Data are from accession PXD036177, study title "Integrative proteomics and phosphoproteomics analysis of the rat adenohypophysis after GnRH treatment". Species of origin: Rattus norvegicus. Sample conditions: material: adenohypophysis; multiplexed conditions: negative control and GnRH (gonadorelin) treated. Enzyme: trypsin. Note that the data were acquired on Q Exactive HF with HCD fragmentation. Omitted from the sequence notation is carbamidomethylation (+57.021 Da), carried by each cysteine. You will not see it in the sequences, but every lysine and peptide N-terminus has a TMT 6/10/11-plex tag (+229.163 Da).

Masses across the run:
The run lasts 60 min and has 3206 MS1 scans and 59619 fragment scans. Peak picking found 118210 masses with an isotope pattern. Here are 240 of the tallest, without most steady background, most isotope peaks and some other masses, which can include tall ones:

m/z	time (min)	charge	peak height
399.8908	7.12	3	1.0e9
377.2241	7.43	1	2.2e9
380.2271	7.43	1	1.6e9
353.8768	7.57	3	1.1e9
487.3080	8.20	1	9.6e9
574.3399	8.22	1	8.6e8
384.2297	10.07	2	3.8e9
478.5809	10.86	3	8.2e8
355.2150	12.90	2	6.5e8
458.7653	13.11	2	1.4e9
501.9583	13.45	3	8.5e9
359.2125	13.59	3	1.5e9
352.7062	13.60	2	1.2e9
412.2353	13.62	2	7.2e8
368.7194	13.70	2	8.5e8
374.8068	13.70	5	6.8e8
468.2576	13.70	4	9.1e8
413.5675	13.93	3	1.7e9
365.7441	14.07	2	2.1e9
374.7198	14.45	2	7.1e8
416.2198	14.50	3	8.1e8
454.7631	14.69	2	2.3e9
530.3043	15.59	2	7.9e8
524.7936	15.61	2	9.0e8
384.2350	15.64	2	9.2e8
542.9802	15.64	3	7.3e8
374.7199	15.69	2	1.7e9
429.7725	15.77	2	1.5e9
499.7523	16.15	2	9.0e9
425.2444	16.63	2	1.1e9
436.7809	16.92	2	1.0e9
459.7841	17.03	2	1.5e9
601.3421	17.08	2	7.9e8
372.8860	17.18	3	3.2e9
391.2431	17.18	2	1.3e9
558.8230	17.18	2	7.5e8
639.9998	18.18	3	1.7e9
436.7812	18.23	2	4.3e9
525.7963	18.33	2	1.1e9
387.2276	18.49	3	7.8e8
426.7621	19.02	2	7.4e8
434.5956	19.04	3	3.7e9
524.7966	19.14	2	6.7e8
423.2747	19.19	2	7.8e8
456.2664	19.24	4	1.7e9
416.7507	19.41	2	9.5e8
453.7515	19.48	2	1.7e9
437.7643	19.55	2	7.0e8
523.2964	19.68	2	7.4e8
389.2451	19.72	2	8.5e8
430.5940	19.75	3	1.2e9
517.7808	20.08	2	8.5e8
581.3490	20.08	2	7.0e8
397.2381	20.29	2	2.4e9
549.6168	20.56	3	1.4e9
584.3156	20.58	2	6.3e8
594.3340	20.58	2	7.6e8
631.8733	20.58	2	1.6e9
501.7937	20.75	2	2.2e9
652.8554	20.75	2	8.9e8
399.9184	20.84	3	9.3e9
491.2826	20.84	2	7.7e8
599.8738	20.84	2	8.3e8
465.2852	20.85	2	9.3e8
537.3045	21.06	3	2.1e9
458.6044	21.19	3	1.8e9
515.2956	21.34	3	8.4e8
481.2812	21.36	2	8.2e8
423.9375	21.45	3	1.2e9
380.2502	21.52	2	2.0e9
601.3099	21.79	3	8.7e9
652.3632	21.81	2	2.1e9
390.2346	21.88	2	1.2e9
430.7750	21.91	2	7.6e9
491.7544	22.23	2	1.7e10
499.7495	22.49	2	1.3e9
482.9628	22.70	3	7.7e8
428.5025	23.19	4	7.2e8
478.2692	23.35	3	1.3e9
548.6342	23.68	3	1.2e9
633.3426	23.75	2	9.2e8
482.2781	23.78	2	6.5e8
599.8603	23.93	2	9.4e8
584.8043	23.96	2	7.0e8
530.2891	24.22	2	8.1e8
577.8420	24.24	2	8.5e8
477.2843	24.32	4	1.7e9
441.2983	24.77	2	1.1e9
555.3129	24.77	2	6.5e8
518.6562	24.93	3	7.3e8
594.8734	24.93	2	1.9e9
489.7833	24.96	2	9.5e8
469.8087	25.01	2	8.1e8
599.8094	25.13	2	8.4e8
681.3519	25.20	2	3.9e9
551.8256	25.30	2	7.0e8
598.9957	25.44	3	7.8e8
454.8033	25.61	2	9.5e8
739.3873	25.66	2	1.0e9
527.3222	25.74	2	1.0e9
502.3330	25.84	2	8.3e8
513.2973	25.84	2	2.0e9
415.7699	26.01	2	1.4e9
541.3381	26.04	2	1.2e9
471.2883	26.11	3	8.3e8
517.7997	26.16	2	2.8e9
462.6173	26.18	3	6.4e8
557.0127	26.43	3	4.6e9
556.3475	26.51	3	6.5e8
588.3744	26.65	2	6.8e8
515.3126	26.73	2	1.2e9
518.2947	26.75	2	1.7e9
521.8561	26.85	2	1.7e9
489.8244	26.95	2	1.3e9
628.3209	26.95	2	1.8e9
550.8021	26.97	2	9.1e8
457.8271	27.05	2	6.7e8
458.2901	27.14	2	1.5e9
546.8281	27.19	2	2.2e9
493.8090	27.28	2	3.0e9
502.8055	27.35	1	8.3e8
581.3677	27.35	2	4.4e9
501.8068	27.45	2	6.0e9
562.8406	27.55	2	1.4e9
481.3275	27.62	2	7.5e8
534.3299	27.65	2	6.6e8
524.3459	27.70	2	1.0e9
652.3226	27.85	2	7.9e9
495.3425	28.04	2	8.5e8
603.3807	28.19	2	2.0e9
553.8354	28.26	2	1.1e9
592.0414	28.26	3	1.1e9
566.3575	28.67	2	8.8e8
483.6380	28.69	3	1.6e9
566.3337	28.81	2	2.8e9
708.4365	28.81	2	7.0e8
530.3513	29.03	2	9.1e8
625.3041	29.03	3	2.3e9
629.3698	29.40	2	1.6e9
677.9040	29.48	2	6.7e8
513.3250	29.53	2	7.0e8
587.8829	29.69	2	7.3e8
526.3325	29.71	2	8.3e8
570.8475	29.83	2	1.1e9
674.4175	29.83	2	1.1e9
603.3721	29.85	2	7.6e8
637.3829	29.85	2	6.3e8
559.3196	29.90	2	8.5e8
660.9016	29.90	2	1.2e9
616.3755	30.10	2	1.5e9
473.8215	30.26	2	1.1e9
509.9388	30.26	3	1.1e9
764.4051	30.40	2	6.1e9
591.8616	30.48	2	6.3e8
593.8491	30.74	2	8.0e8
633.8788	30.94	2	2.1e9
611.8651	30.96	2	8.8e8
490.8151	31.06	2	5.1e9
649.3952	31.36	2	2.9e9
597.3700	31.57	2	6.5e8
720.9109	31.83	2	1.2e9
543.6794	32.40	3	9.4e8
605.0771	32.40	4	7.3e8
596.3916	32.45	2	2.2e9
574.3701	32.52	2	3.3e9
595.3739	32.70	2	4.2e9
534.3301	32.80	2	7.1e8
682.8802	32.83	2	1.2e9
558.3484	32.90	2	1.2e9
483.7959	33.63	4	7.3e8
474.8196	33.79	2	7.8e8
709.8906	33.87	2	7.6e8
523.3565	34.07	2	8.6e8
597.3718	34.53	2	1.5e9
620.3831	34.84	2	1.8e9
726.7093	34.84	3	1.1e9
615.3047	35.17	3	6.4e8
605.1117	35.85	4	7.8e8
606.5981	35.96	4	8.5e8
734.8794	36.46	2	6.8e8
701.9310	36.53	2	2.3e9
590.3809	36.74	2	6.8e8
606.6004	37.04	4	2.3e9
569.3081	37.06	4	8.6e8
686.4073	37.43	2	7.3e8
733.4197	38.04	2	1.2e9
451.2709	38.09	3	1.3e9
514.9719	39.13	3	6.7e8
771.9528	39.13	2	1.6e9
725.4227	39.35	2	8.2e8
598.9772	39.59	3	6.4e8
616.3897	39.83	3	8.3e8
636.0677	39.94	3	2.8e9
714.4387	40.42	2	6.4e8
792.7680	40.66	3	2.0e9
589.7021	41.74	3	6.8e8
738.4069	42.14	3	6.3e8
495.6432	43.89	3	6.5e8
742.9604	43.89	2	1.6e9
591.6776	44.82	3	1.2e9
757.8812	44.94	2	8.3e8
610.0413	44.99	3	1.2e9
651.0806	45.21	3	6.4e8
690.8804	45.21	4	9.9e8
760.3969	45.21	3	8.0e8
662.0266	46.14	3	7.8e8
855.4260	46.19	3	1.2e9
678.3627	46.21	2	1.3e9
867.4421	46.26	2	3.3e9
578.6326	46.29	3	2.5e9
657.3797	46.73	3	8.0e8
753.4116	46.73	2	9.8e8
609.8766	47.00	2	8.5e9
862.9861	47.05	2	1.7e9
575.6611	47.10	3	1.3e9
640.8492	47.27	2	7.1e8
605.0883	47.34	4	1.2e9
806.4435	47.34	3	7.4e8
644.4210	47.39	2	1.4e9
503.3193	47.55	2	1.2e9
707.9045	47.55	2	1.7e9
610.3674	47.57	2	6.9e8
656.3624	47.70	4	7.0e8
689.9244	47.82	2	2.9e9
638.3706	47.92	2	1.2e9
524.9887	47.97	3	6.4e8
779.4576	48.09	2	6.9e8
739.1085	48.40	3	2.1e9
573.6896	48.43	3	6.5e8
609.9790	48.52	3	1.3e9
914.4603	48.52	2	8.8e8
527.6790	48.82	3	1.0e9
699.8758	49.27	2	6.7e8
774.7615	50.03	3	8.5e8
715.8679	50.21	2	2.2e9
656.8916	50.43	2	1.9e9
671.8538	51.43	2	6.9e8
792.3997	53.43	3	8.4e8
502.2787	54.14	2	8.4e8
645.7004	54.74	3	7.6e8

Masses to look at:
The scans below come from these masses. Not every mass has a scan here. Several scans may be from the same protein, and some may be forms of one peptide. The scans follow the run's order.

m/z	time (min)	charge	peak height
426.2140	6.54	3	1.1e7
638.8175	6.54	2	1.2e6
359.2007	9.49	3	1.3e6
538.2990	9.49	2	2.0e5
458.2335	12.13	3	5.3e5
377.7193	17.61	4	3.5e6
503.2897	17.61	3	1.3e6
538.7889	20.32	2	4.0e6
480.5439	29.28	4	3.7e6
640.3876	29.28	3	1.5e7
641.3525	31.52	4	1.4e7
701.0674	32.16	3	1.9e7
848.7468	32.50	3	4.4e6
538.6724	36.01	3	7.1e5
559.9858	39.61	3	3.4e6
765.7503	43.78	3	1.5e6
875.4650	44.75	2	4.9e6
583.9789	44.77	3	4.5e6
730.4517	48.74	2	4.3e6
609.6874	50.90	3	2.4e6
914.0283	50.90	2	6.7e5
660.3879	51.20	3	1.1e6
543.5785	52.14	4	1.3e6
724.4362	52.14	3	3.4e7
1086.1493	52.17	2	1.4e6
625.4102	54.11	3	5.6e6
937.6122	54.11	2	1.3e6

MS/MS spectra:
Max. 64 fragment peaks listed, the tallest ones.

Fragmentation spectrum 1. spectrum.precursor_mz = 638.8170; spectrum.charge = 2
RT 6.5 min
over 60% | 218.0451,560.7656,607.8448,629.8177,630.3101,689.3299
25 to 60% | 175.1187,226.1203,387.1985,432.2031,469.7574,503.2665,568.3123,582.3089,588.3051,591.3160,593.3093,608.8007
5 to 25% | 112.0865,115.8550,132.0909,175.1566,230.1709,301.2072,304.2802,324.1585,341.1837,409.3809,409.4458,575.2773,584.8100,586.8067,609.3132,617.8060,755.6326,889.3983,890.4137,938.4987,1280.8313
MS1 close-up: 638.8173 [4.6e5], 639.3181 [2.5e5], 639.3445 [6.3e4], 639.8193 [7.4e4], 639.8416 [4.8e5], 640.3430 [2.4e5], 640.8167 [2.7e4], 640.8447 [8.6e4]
Ion assignments: [(175.1187, "y1"), (432.2031, "y3"), (588.3051, "y4"), (889.3983, "y7"), (301.2072, "b1"), (503.2665, "b3"), (689.3299, "b5"), (629.8177, "precursor-H2O++"), (630.3101, "precursor-NH3++"), (112.0865, "R-NH3 immonium"), (230.1709, "tag ion")]
Best match: ASDADRPCR - near certain

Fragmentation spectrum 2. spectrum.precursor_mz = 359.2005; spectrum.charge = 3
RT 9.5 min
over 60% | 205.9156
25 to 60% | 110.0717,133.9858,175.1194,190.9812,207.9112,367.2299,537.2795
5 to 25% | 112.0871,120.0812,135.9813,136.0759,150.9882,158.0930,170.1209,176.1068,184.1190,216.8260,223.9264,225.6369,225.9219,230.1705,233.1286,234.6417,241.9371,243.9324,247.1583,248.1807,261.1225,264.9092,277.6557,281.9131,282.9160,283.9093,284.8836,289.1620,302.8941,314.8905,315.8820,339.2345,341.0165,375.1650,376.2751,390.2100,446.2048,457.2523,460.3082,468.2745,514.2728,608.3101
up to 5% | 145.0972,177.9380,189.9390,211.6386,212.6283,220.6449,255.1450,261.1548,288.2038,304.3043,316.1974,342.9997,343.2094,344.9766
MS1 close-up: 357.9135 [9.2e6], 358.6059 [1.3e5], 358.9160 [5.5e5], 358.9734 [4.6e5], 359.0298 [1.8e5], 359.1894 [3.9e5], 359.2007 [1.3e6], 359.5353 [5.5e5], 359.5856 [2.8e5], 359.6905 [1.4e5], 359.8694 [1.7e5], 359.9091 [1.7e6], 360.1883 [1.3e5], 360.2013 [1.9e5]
Ion assignments: [(175.1194, "y1"), (289.1620, "y2"), (390.2100, "y3"), (537.2795, "y4"), (608.3101, "y5"), (367.2299, "b1"), (184.1190, "b1++"), (468.2745, "b2"), (234.6417, "b2++"), (158.0930, "y1-NH3"), (225.6369, "b2-H2O++"), (261.1548, "b3-H2O++"), (339.2345, "a1"), (110.0717, "H immonium"), (112.0871, "R-NH3 immonium"), (120.0812, "F immonium"), (230.1705, "tag ion")]
Best match: HTAFTNR - near certain

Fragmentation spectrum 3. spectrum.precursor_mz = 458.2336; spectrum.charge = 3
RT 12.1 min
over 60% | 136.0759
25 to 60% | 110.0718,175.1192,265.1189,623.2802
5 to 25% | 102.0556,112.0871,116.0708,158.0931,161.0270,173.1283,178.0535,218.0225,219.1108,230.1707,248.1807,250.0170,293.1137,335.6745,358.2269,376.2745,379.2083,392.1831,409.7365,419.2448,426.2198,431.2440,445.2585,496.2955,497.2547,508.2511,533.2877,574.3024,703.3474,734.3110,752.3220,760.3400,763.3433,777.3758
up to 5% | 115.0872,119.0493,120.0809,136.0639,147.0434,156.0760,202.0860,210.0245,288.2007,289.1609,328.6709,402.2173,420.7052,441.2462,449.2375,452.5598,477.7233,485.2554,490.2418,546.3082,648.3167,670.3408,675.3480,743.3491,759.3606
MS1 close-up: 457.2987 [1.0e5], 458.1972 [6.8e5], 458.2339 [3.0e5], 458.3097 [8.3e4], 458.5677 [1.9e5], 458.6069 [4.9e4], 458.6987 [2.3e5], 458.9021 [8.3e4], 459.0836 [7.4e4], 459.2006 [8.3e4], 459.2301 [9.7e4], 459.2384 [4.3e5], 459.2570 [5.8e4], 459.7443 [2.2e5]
Ion assignments: [(175.1192, "y1"), (288.2007, "y2"), (419.2448, "y3"), (533.2877, "y4"), (670.3408, "y5"), (335.6745, "y5++"), (358.2269, "b1"), (445.2585, "b2"), (574.3024, "b3"), (703.3474, "b4"), (420.7052, "b5++"), (477.7233, "b6++"), (158.0931, "y1-NH3"), (402.2173, "y3-NH3"), (546.3082, "a3"), (675.3480, "a4"), (452.5598, "precursor-NH3+++"), (102.0556, "E immonium"), (110.0718, "H immonium"), (112.0871, "R-NH3 immonium"), (230.1707, "tag ion")]
Best match: QSEEHNMLR - near certain

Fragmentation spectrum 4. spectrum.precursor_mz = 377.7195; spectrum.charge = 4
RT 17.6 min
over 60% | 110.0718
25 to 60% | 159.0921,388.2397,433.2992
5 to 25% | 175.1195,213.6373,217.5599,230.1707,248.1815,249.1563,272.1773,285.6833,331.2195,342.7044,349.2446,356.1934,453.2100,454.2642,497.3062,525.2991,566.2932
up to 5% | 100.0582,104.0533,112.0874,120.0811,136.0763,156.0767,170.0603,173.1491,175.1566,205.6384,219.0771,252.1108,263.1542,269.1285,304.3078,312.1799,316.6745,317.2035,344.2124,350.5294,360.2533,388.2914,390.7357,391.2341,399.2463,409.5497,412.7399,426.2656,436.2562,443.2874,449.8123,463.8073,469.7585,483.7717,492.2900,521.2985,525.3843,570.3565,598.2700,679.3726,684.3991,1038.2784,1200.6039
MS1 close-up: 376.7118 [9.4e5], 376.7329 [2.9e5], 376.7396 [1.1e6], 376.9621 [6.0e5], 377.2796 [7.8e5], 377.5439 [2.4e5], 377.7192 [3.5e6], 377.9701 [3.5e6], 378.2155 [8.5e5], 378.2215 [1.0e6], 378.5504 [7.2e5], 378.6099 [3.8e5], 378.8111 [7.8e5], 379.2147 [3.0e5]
Ion assignments: [(433.2992, "y2"), (570.3565, "y3"), (285.6833, "y3++"), (684.3991, "y4"), (342.7044, "y4++"), (399.2463, "y5++"), (492.2900, "y6++"), (331.2195, "b1"), (388.2397, "b2"), (525.2991, "b3"), (263.1542, "b3++"), (356.1934, "b4++"), (412.7399, "b5++"), (469.7585, "b6++"), (390.7357, "y5-NH3++"), (483.7717, "y6-NH3++"), (497.3062, "a3"), (252.1108, "internal NH"), (110.0718, "H immonium"), (159.0921, "W immonium"), (230.1707, "tag ion")]
Best match: TGHWLNHGK - near certain

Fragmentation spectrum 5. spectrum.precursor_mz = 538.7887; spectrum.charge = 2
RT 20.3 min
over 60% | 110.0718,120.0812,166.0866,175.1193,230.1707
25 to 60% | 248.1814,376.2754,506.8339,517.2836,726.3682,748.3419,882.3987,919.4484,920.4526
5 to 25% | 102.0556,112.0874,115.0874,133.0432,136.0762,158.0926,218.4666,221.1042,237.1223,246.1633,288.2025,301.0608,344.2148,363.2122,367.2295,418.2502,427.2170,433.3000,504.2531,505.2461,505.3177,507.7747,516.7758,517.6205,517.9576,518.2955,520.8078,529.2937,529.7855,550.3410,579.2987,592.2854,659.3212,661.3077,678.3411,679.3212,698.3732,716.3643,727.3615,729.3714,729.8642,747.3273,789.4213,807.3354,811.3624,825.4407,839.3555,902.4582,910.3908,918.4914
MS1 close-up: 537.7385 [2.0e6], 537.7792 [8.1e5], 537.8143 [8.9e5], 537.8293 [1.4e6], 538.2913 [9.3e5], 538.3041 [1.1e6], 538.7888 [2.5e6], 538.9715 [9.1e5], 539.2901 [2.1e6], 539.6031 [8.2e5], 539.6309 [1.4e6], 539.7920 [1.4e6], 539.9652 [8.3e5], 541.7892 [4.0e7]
Ion assignments: [(175.1193, "y1"), (659.3212, "y6"), (418.2502, "b2"), (902.4582, "b7"), (158.0926, "y1-NH3"), (529.7855, "precursor-H2O++"), (112.0874, "R-NH3 immonium"), (230.1707, "tag ion")]
Best match: STPWGGSR - very likely

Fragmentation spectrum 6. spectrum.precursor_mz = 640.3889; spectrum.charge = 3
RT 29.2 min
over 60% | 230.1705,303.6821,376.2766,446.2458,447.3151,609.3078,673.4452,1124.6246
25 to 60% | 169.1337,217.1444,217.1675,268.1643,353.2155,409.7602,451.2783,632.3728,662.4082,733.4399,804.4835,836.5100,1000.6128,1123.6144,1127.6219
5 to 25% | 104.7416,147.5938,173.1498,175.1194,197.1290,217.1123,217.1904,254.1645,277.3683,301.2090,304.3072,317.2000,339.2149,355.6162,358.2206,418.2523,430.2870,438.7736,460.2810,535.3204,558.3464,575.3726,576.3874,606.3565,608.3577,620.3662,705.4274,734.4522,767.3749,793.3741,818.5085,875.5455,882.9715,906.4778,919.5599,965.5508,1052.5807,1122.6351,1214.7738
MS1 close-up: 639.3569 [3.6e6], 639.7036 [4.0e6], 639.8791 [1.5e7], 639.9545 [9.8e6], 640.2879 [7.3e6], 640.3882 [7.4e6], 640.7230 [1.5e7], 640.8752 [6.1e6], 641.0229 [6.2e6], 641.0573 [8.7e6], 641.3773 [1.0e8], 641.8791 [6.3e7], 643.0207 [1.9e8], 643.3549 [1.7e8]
Ion assignments: [(376.2766, "y1"), (447.3151, "y2"), (575.3726, "y3"), (662.4082, "y4"), (733.4399, "y5"), (804.4835, "y6"), (1000.6128, "y8"), (301.2090, "b1"), (535.3204, "b3"), (268.1643, "b3++"), (606.3565, "b4"), (303.6821, "b4++"), (705.4274, "b5"), (353.2155, "b5++"), (818.5085, "b6"), (409.7602, "b6++"), (919.5599, "b7"), (460.2810, "b7++"), (558.3464, "b9++"), (430.2870, "y2-NH3"), (358.2206, "y5-H2O++"), (451.2783, "b7-H2O++"), (620.3662, "b11-H2O++"), (169.1337, "internal PV-CO"), (197.1290, "internal PV"), (230.1705, "tag ion")]
Best match: APHAVLTPVAASQAK - near certain

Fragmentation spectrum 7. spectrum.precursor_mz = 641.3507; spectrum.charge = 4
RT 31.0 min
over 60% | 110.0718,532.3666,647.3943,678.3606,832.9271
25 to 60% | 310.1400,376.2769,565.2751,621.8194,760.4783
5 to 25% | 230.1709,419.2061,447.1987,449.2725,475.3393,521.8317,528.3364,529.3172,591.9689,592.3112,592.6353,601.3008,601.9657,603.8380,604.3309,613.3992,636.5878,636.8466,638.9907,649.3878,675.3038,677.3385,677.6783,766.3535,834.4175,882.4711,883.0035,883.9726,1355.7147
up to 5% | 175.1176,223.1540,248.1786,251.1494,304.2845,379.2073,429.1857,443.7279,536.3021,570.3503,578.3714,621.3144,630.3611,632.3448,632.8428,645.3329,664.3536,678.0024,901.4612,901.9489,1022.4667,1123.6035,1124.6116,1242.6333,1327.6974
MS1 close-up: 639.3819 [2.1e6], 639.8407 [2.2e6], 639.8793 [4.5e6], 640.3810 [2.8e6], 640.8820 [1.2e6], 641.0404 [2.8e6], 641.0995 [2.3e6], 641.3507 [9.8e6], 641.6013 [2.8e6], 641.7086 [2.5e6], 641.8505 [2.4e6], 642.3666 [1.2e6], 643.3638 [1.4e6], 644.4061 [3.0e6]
Ion assignments: [(376.2769, "y1"), (475.3393, "y2"), (532.3666, "y3"), (647.3943, "y4"), (760.4783, "y5"), (449.2725, "y6++"), (603.8380, "y9++"), (379.2073, "b5++"), (443.7279, "b6++"), (565.2751, "b8++"), (1242.6333, "b9"), (621.8194, "b9++"), (1355.7147, "b10"), (678.3606, "b10++"), (832.9271, "b13++"), (901.4612, "b14++"), (601.3008, "b14+++"), (677.3385, "b16+++"), (630.3611, "y4-NH3"), (636.8466, "precursor-NH3++++"), (223.1540, "internal HL-CO"), (251.1494, "internal HL"), (310.1400, "internal PPD"), (447.1987, "internal PPDH"), (110.0718, "H immonium"), (230.1709, "tag ion"), (677.6783, "b16+++ isotope")]
Best match: AANRDENEIIPPDHLN(deam)GVK with an M+1 precursor - very likely

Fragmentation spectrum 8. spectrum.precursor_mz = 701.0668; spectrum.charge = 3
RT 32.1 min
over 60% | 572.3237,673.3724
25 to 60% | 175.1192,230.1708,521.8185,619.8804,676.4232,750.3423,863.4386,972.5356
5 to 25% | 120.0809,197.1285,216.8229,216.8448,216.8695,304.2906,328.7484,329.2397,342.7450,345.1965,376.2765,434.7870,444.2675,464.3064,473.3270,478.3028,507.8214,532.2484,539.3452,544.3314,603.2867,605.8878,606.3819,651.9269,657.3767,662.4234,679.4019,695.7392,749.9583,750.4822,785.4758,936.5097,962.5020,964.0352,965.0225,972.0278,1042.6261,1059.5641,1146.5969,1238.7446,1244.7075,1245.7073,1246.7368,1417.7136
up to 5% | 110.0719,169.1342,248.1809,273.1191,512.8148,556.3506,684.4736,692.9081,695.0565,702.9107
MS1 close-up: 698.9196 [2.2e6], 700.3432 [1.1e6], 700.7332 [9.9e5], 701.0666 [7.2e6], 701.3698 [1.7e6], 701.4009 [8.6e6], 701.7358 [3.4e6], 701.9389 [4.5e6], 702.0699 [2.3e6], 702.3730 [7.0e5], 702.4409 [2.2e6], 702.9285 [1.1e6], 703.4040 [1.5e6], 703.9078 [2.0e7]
Ion assignments: [(175.1192, "y1"), (532.2484, "y5"), (603.2867, "y6"), (863.4386, "y8"), (962.5020, "y9"), (1059.5641, "y10"), (1146.5969, "y11"), (1417.7136, "y14"), (684.4736, "b2"), (342.7450, "b2++"), (434.7870, "b4++"), (478.3028, "b5++"), (1042.6261, "b6"), (521.8185, "b6++"), (1238.7446, "b8"), (619.8804, "b8++"), (676.4232, "b9++"), (749.9583, "b10++"), (785.4758, "b11++"), (964.0352, "b15++"), (273.1191, "y2-NH3"), (512.8148, "b6-H2O++"), (695.0565, "precursor-H2O+++"), (169.1342, "internal PV-CO"), (197.1285, "internal PV"), (120.0809, "F immonium"), (230.1708, "tag ion")]
Best match: PKPSSSPVIFAGGQDR - near certain

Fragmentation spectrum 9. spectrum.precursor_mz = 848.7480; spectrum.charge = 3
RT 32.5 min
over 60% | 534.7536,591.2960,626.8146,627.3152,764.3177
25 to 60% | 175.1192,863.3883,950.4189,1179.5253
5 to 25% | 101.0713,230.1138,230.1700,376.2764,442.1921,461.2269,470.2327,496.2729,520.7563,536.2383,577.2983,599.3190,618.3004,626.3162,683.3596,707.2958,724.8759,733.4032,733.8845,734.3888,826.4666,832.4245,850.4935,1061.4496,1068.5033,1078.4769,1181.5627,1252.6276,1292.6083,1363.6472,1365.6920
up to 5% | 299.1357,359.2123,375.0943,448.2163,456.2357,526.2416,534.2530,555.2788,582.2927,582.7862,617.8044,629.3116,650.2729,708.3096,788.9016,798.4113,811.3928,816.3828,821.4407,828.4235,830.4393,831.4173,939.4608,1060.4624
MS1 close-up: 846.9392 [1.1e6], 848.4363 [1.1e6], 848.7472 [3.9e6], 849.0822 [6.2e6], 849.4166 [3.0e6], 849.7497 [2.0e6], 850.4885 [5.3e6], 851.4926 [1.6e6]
Ion assignments: [(175.1192, "y1"), (448.2163, "y4"), (650.2729, "y6"), (707.2958, "y7"), (764.3177, "y8"), (863.3883, "y9"), (950.4189, "y10"), (1078.4769, "y11"), (1179.5253, "y12"), (1292.6083, "y13"), (1363.6472, "y14"), (359.2123, "b1"), (496.2729, "b2"), (627.3152, "b3"), (811.3928, "b5"), (939.4608, "b6"), (470.2327, "b6++"), (1068.5033, "b7"), (534.7536, "b7++"), (591.2960, "b8++"), (1252.6276, "b9"), (626.8146, "b9++"), (683.3596, "b10++"), (733.8845, "b11++"), (1060.4624, "y11-H2O"), (1061.4496, "y11-NH3"), (461.2269, "b6-H2O++"), (526.2416, "b7-NH3++"), (582.2927, "b8-H2O++"), (582.7862, "b8-NH3++"), (617.8044, "b9-H2O++"), (618.3004, "b9-NH3++"), (724.8759, "b11-H2O++"), (788.9016, "b12-H2O++"), (832.4245, "b13-H2O++"), (599.3190, "a3"), (230.1138, "internal TQ"), (442.1921, "internal PSQE"), (555.2788, "internal PSQEL"), (626.3162, "internal PSQELA"), (101.0713, "Q immonium"), (230.1700, "tag ion"), (734.3888, "b11++ isotope")]
Best match: EHMPSQELALTQSVGGDSSADR - near certain

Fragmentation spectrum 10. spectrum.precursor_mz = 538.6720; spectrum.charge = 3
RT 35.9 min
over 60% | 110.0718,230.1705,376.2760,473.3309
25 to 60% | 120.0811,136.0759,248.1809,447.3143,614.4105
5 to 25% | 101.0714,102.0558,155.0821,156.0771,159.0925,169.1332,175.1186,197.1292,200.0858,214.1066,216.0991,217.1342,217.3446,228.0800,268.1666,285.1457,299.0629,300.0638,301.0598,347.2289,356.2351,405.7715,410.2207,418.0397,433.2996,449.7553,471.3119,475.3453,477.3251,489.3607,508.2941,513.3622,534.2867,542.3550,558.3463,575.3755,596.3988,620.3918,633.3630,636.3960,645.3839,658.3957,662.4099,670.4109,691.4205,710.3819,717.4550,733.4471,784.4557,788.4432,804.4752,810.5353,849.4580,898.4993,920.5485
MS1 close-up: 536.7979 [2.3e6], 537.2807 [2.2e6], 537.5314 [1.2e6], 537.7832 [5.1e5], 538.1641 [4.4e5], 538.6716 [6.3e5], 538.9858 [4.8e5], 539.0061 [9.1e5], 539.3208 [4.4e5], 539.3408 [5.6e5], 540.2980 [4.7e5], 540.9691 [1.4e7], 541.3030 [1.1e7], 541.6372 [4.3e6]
Against scan 6, this peptide measures about 305.15 Da lighter. The peaks in common include that scan's y1, y2, y3, y4, y5 and y6. Moved by the same mass: that scan's b6 to 513.3622 (b3 here), b7 to 614.4105 (b4 here).
Ion assignments: [(376.2760, "y1"), (447.3143, "y2"), (575.3755, "y3"), (662.4099, "y4"), (733.4471, "y5"), (804.4752, "y6"), (513.3622, "b3"), (614.4105, "b4"), (810.5353, "b6"), (558.3463, "y3-NH3"), (645.3839, "y4-NH3"), (596.3988, "b4-H2O"), (268.1666, "internal PVA"), (101.0714, "Q immonium"), (230.1705, "tag ion")]
Best match: AVLTPVAASQAK - near certain

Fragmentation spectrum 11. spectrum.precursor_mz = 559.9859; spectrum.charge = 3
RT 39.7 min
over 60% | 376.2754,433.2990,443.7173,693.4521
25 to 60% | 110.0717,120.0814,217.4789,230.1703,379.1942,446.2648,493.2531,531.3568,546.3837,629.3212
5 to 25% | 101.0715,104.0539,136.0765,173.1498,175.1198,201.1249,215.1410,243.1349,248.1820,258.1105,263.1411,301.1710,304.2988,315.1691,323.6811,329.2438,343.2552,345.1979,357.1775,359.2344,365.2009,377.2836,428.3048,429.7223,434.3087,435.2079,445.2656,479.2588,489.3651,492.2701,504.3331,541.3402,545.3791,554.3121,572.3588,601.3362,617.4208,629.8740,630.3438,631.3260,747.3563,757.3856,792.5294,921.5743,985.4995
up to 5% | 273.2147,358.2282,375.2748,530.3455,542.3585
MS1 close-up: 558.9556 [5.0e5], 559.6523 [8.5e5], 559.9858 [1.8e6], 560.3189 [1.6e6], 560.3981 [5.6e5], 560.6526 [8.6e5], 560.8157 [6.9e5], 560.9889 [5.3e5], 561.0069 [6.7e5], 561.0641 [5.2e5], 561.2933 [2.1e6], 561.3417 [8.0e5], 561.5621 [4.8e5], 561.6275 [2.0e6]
Ion assignments: [(376.2754, "y1"), (433.2990, "y2"), (546.3837, "y3"), (693.4521, "y4"), (792.5294, "y5"), (921.5743, "y6"), (345.1979, "b1"), (492.2701, "b2"), (629.3212, "b3"), (315.1691, "b3++"), (757.3856, "b4"), (379.1942, "b4++"), (443.7173, "b5++"), (985.4995, "b6"), (493.2531, "b6++"), (435.2079, "b5-NH3++"), (601.3362, "a3"), (554.3121, "precursor-NH3+++"), (258.1105, "internal QE"), (357.1775, "internal QEV"), (101.0715, "Q immonium"), (110.0717, "H immonium"), (120.0814, "F immonium"), (230.1703, "tag ion")]
Best match: DFHQEVFLGK - near certain

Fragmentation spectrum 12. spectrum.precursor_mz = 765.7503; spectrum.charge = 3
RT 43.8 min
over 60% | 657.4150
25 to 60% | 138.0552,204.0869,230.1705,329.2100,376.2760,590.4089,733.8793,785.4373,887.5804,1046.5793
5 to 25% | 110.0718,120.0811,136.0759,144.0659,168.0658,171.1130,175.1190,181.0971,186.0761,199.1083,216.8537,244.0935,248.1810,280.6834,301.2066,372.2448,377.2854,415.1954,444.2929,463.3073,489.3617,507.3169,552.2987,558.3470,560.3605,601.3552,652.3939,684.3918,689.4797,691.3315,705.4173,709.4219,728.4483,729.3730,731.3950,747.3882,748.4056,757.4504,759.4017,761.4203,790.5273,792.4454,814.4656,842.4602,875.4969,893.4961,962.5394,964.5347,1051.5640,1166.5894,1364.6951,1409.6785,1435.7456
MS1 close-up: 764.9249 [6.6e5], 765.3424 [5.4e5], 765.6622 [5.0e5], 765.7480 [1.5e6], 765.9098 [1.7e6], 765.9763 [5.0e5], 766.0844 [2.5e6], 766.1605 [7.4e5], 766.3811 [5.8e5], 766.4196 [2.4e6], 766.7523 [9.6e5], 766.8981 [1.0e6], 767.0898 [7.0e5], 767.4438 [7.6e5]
Ion assignments: [(376.2760, "y1"), (463.3073, "y2"), (560.3605, "y3"), (280.6834, "y3++"), (657.4150, "y4"), (329.2100, "y4++"), (728.4483, "y5"), (962.5394, "y7"), (301.2066, "b1"), (372.2448, "b2"), (684.3918, "b6"), (785.4373, "b7"), (1364.6951, "b12"), (1435.7456, "b13"), (138.0552, "HexNAc fragment"), (144.0659, "HexNAc fragment"), (168.0658, "HexNAc-2H2O"), (186.0761, "HexNAc-H2O"), (204.0869, "HexNAc"), (1046.5793, "Y0++"), (171.1130, "internal TP-CO"), (181.0971, "internal TP-H2O"), (199.1083, "internal TP"), (120.0811, "F immonium"), (230.1705, "tag ion")]
Best match: AAPASGTPTFSFAPPSK, carrying O-linked sugar of composition HexNAc1 (+203.079 Da) at an undetermined site - very likely

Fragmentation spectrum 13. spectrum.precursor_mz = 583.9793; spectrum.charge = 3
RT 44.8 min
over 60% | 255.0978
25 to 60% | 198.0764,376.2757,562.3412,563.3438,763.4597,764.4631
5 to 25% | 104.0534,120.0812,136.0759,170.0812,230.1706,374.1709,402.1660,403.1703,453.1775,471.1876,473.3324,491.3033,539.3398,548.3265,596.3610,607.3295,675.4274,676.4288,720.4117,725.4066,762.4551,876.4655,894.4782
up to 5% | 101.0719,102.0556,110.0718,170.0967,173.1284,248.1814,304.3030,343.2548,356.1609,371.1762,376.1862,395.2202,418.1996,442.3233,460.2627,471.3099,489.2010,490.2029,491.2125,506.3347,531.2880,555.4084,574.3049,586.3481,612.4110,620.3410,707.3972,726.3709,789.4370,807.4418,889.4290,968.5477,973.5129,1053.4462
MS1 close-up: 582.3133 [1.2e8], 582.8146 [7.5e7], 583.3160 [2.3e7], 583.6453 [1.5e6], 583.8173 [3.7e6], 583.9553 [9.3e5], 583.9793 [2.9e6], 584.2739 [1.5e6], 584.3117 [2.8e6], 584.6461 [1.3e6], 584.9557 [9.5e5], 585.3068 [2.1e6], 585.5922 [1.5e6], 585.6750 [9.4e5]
Ion assignments: [(376.2757, "y1"), (539.3398, "y2"), (596.3610, "y3"), (725.4066, "y4"), (460.2627, "b2"), (607.3295, "b3"), (720.4117, "b4"), (807.4418, "b5"), (894.4782, "b6"), (707.3972, "y4-H2O"), (789.4370, "b5-H2O"), (876.4655, "b6-H2O"), (102.0556, "E immonium"), (104.0534, "M immonium"), (120.0812, "F immonium"), (136.0759, "Y immonium"), (230.1706, "tag ion")]
Best match: TEFISSMEGYK - near certain

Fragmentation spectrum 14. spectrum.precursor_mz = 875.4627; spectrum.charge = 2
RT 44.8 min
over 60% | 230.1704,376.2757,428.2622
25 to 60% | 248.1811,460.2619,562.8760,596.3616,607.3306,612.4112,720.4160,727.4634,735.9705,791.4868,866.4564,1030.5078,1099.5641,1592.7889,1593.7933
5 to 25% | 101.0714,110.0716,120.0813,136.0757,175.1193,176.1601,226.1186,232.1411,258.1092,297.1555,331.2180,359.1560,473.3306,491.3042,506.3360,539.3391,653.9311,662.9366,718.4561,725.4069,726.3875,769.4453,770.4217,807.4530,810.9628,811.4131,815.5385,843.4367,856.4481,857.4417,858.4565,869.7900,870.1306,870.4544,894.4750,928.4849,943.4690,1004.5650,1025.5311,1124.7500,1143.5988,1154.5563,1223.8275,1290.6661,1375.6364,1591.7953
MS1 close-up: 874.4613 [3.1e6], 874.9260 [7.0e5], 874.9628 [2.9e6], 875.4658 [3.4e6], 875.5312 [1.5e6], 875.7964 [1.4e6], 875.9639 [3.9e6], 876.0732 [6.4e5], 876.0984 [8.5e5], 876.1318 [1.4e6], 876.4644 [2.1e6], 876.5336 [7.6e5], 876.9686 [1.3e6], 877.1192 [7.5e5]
Same neutral mass as scan 13, at another charge and at about the same time. Recurring here: scan 13's b3, b4, b5, b6, y1, y2, y3 and y4.
Ion assignments: [(376.2757, "y1"), (539.3391, "y2"), (596.3616, "y3"), (725.4069, "y4"), (856.4481, "y5"), (943.4690, "y6"), (1030.5078, "y7"), (1143.5988, "y8"), (1290.6661, "y9"), (331.2180, "b1"), (460.2619, "b2"), (607.3306, "b3"), (720.4160, "b4"), (807.4530, "b5"), (894.4750, "b6"), (1025.5311, "b7"), (1154.5563, "b8"), (866.4564, "precursor-H2O++"), (120.0813, "F immonium"), (136.0757, "Y immonium"), (230.1704, "tag ion")]
Best match: TEFISSMEGYK - near certain

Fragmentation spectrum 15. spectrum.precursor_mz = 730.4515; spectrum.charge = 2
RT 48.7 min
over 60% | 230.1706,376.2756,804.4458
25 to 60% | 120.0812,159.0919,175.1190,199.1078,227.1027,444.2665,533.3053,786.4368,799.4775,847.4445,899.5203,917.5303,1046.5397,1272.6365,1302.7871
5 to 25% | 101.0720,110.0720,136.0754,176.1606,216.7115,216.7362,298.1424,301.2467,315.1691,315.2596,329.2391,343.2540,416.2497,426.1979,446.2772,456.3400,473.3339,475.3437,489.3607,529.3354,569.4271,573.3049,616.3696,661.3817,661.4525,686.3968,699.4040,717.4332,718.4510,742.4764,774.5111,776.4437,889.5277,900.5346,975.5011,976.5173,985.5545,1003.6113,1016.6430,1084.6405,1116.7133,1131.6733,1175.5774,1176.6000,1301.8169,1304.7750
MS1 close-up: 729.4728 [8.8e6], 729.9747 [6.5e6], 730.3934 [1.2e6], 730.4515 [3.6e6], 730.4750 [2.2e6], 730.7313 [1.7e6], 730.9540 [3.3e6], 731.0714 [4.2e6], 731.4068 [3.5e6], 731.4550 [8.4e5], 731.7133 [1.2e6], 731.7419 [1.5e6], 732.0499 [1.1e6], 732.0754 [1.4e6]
Ion assignments: [(376.2756, "y1"), (475.3437, "y2"), (774.5111, "y4"), (1016.6430, "y6"), (1131.6733, "y7"), (329.2391, "b1"), (444.2665, "b2"), (573.3049, "b3"), (686.3968, "b4"), (799.4775, "b5"), (985.5545, "b6"), (1084.6405, "b7"), (301.2467, "a1"), (159.0919, "W immonium"), (230.1706, "tag ion")]
Best match: VDEIIWVK - near certain

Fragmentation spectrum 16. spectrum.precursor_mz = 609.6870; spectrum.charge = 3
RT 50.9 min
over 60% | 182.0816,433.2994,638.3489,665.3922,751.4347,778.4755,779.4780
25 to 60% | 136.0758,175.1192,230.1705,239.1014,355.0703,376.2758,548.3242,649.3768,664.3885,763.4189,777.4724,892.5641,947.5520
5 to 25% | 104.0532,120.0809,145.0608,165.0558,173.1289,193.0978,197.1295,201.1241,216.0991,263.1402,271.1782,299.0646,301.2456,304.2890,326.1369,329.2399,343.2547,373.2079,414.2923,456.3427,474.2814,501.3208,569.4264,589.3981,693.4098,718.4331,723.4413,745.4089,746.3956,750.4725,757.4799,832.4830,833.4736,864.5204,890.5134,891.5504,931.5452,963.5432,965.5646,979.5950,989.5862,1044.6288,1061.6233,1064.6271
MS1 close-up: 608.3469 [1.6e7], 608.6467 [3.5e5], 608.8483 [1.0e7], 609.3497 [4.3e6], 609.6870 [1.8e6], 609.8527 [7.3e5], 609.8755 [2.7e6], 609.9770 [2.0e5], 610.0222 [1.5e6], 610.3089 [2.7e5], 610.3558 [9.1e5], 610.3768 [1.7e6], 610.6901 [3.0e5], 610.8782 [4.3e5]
Ion assignments: [(376.2758, "y1"), (433.2994, "y2"), (548.3242, "y3"), (649.3768, "y4"), (763.4189, "y5"), (963.5432, "y7"), (638.3489, "b3"), (751.4347, "b4"), (864.5204, "b5"), (965.5646, "b6"), (1064.6271, "b7"), (745.4089, "y5-H2O"), (746.3956, "y5-NH3"), (373.2079, "y5-H2O++"), (947.5520, "b6-H2O"), (723.4413, "a4"), (120.0809, "F immonium"), (230.1705, "tag ion")]
Best match: FFNILTVNTDGK - near certain
Apparently also in the isolation window: VFLENVIR, 2+, precursor 609.87. Ions: y1 175.1192, b4 718.4331, b5 832.4830, y7 890.5134, b6 931.5452, b7 1044.6288

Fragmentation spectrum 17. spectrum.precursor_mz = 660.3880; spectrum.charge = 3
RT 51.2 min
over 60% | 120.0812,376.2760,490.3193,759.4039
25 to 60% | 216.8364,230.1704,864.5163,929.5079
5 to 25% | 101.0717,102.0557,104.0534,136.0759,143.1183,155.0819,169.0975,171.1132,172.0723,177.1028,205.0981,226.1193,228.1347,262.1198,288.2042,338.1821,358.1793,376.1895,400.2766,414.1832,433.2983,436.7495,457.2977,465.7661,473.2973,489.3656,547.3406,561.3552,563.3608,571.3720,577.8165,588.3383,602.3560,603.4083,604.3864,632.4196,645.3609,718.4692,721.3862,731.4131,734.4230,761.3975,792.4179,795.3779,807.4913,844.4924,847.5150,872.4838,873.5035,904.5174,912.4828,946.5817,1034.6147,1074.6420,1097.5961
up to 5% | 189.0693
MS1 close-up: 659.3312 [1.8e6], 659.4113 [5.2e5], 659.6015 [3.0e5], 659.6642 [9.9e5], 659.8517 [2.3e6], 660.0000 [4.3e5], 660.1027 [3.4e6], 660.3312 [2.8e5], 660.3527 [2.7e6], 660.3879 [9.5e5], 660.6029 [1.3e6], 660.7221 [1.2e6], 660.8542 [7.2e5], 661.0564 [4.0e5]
Ion assignments: [(376.2760, "y1"), (433.2983, "y2"), (561.3552, "y3"), (721.3862, "y4"), (792.4179, "y5"), (571.3720, "b3"), (734.4230, "b4"), (847.5150, "b5"), (946.5817, "b6"), (1074.6420, "b7"), (101.0717, "Q immonium"), (102.0557, "E immonium"), (136.0759, "Y immonium"), (230.1704, "tag ion")]
Best match: ELVYLVQIACQGK - near certain

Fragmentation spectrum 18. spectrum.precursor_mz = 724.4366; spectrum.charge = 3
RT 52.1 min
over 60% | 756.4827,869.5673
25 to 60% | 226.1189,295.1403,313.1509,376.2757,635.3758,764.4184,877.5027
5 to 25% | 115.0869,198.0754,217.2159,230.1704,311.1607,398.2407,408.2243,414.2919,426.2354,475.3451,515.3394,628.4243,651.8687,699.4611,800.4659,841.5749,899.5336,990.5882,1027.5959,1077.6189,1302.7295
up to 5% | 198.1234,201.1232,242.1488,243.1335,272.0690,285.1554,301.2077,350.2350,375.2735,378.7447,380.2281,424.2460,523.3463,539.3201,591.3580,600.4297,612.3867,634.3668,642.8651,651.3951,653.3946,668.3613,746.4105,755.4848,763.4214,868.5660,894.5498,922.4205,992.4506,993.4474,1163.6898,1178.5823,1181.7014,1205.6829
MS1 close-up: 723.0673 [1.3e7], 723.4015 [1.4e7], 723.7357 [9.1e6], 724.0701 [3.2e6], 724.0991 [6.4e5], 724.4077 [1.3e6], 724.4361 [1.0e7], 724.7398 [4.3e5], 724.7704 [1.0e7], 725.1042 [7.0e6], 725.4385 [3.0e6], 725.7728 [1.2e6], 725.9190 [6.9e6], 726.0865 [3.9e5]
Ion assignments: [(376.2757, "y1"), (475.3451, "y2"), (635.3758, "y3"), (764.4184, "y4"), (877.5027, "y5"), (990.5882, "y6"), (1077.6189, "y7"), (1205.6829, "y8"), (1302.7295, "y9"), (651.8687, "y9++"), (301.2077, "b1"), (414.2919, "b2"), (515.3394, "b3"), (628.4243, "b4"), (699.4611, "b5"), (756.4827, "b6"), (869.5673, "b7"), (1181.7014, "b10"), (746.4105, "y4-H2O"), (642.8651, "y9-H2O++"), (1163.6898, "b10-H2O"), (600.4297, "a4"), (841.5749, "a7"), (198.1234, "internal PQ-CO"), (201.1232, "internal SI"), (226.1189, "internal PQ"), (242.1488, "internal IAG"), (243.1335, "internal IE"), (295.1403, "internal PQS-H2O"), (313.1509, "internal PQS"), (426.2354, "internal IPQS"), (539.3201, "internal PQSII"), (668.3613, "internal PQSIIE"), (230.1704, "tag ion")]
Best match: AITIAGIPQSIIECVK - near certain

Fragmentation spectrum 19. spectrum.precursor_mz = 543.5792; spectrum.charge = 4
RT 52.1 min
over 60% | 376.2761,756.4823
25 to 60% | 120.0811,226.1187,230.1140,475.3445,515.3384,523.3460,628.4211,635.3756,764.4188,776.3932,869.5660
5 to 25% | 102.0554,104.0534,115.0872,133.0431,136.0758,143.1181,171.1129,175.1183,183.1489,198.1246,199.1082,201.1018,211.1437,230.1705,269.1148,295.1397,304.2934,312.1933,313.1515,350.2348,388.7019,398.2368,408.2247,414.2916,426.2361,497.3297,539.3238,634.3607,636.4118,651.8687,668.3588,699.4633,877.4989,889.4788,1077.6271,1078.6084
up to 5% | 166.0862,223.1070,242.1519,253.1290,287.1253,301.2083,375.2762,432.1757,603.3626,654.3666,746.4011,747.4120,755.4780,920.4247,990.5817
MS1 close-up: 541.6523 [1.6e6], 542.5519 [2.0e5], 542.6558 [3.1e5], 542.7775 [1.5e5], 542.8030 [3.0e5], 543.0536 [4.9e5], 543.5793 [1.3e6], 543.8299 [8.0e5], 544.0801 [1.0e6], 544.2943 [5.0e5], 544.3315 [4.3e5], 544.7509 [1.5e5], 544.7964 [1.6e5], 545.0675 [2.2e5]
The same neutral mass as scan 18, at another charge and at about the same time. The peaks in common include scan 18's y1, y2, y3, y4, y5, y6, y7 and y9++.
Ion assignments: [(376.2761, "y1"), (475.3445, "y2"), (635.3756, "y3"), (764.4188, "y4"), (877.4989, "y5"), (990.5817, "y6"), (1077.6271, "y7"), (651.8687, "y9++"), (301.2083, "b1"), (414.2916, "b2"), (515.3384, "b3"), (628.4211, "b4"), (699.4633, "b5"), (756.4823, "b6"), (869.5660, "b7"), (746.4011, "y4-H2O"), (497.3297, "b3-H2O"), (539.3238, "precursor-NH3++++"), (143.1181, "internal GI-CO"), (171.1129, "internal GI"), (183.1489, "internal IP-CO"), (198.1246, "internal PQ-CO"), (211.1437, "internal IP"), (226.1187, "internal PQ"), (242.1519, "internal IAG"), (295.1397, "internal PQS-H2O"), (313.1515, "internal PQS"), (426.2361, "internal IPQS"), (668.3588, "internal PQSIIE"), (102.0554, "E immonium"), (133.0431, "C(cam) immonium"), (230.1705, "tag ion")]
Best match: AITIAGIPQSIIECVK - near certain

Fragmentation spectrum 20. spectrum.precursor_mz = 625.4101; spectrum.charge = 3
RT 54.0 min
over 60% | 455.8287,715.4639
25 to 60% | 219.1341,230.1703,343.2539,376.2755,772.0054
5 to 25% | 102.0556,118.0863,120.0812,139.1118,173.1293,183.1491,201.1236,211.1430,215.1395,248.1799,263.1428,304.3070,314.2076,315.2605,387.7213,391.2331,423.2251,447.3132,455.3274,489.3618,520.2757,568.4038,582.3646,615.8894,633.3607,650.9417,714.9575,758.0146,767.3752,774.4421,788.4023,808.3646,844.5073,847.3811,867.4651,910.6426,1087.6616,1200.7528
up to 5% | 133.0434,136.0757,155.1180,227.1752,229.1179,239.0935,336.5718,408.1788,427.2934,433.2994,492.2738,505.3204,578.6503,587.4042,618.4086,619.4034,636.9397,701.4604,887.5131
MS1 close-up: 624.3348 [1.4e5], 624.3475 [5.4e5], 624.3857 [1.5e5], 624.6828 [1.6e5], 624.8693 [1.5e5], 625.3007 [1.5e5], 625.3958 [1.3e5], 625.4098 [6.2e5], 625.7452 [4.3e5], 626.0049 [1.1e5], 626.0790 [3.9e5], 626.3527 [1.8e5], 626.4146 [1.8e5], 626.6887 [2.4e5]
Ion assignments: [(118.0863, "y1"), (219.1341, "y2"), (343.2539, "b1"), (910.6426, "b4"), (455.8287, "b4++"), (650.9417, "b8++"), (715.4639, "b9++"), (772.0054, "b10++"), (201.1236, "y2-H2O"), (314.2076, "y3-H2O"), (427.2934, "y4-H2O"), (447.3132, "b4-NH3++"), (315.2605, "a1"), (619.4034, "precursor-H2O+++"), (183.1491, "internal PL-CO"), (211.1430, "internal PL"), (215.1395, "internal LT"), (227.1752, "internal LL"), (229.1179, "internal VE"), (391.2331, "internal PPPV"), (423.2251, "internal PPVE"), (520.2757, "internal PPPVE"), (568.4038, "internal PLK"), (633.3607, "internal PPPVEL"), (102.0556, "E immonium"), (230.1703, "tag ion")]
Best match: IPLKPPPVELLTV - very likely

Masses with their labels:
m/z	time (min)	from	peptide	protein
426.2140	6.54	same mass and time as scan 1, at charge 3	ASDADRPCR	Mettl3
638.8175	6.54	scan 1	ASDADRPCR	Mettl3
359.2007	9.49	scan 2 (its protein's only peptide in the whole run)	HTAFTNR	Cmtr2 (rests on one peptide)
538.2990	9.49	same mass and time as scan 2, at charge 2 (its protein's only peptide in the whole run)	HTAFTNR	Cmtr2 (rests on one peptide)
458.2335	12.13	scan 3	QSEEHNMLR	Ipo11
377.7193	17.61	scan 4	TGHWLNHGK	Mettl3
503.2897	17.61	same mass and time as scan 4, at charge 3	TGHWLNHGK	Mettl3
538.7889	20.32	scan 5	STPWGGSR	Nup42
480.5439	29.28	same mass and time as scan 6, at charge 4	APHAVLTPVAASQAK	Nup214
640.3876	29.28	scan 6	APHAVLTPVAASQAK	Nup214
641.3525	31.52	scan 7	AANRDENEIIPPDHLN(deam)GVK with an M+1 precursor	Sdf4
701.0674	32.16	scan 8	PKPSSSPVIFAGGQDR	Pcbp2
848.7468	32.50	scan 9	EHMPSQELALTQSVGGDSSADR	Mettl3
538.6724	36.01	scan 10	AVLTPVAASQAK	Nup214
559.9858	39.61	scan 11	DFHQEVFLGK	Sdf4
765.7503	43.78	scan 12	AAPASGTPTFSFAPPSK with O-linked sugar of composition HexNAc1 (+203.079 Da) (unlocalised)	Nup214
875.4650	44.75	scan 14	TEFISSMEGYK	Ggh
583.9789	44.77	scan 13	TEFISSMEGYK	Ggh
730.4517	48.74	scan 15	VDEIIWVK	Mettl3
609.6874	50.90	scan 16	FFNILTVNTDGK	Ggh
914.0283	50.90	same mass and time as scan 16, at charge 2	FFNILTVNTDGK	Ggh
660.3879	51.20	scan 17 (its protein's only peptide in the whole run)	ELVYLVQIACQGK	Arhgap32 (rests on one peptide)
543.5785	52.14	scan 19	AITIAGIPQSIIECVK	Pcbp2
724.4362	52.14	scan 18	AITIAGIPQSIIECVK	Pcbp2
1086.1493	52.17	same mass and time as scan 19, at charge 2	AITIAGIPQSIIECVK	Pcbp2
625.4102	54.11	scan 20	IPLKPPPVELLTV	Nup42
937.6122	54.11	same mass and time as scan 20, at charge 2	IPLKPPPVELLTV	Nup42

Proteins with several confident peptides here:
- Scans 1, 4, 9 and 15: 4 peptides of mRNA m(6)A methyltransferase (Mettl3, Q4V8G6). These scans cover residues 287-295, 346-367, 452-459 and 472-480 of its 580 residues.
- Scans 5 and 20: 2 peptides of Nucleoporin NUP42 (Nup42, A6K571). These scans cover residues 68-75 and 406-418 of its 418 residues.
- Scans 6, 10 and 12: 3 peptides of Nucleoporin 214 (Nup214, D4ACK1). These scans cover residues 508-524 and 1219-1233 of its 2143 residues.
- Scans 7 and 11: 2 peptides of 45 kDa calcium-binding protein (Sdf4, Q91ZS3). These scans cover residues 47-65 and 75-84 of its 361 residues.
- Scans 8, 18 and 19: 2 peptides of Poly(rC) binding protein 2 (Pcbp2, A0A0G2QC00). These scans cover residues 145-160 and 184-199 of its 366 residues.
- Scans 13, 14 and 16: 2 peptides of Gamma-glutamyl hydrolase (Ggh, Q62867). These scans cover residues 212-234 of its 317 residues.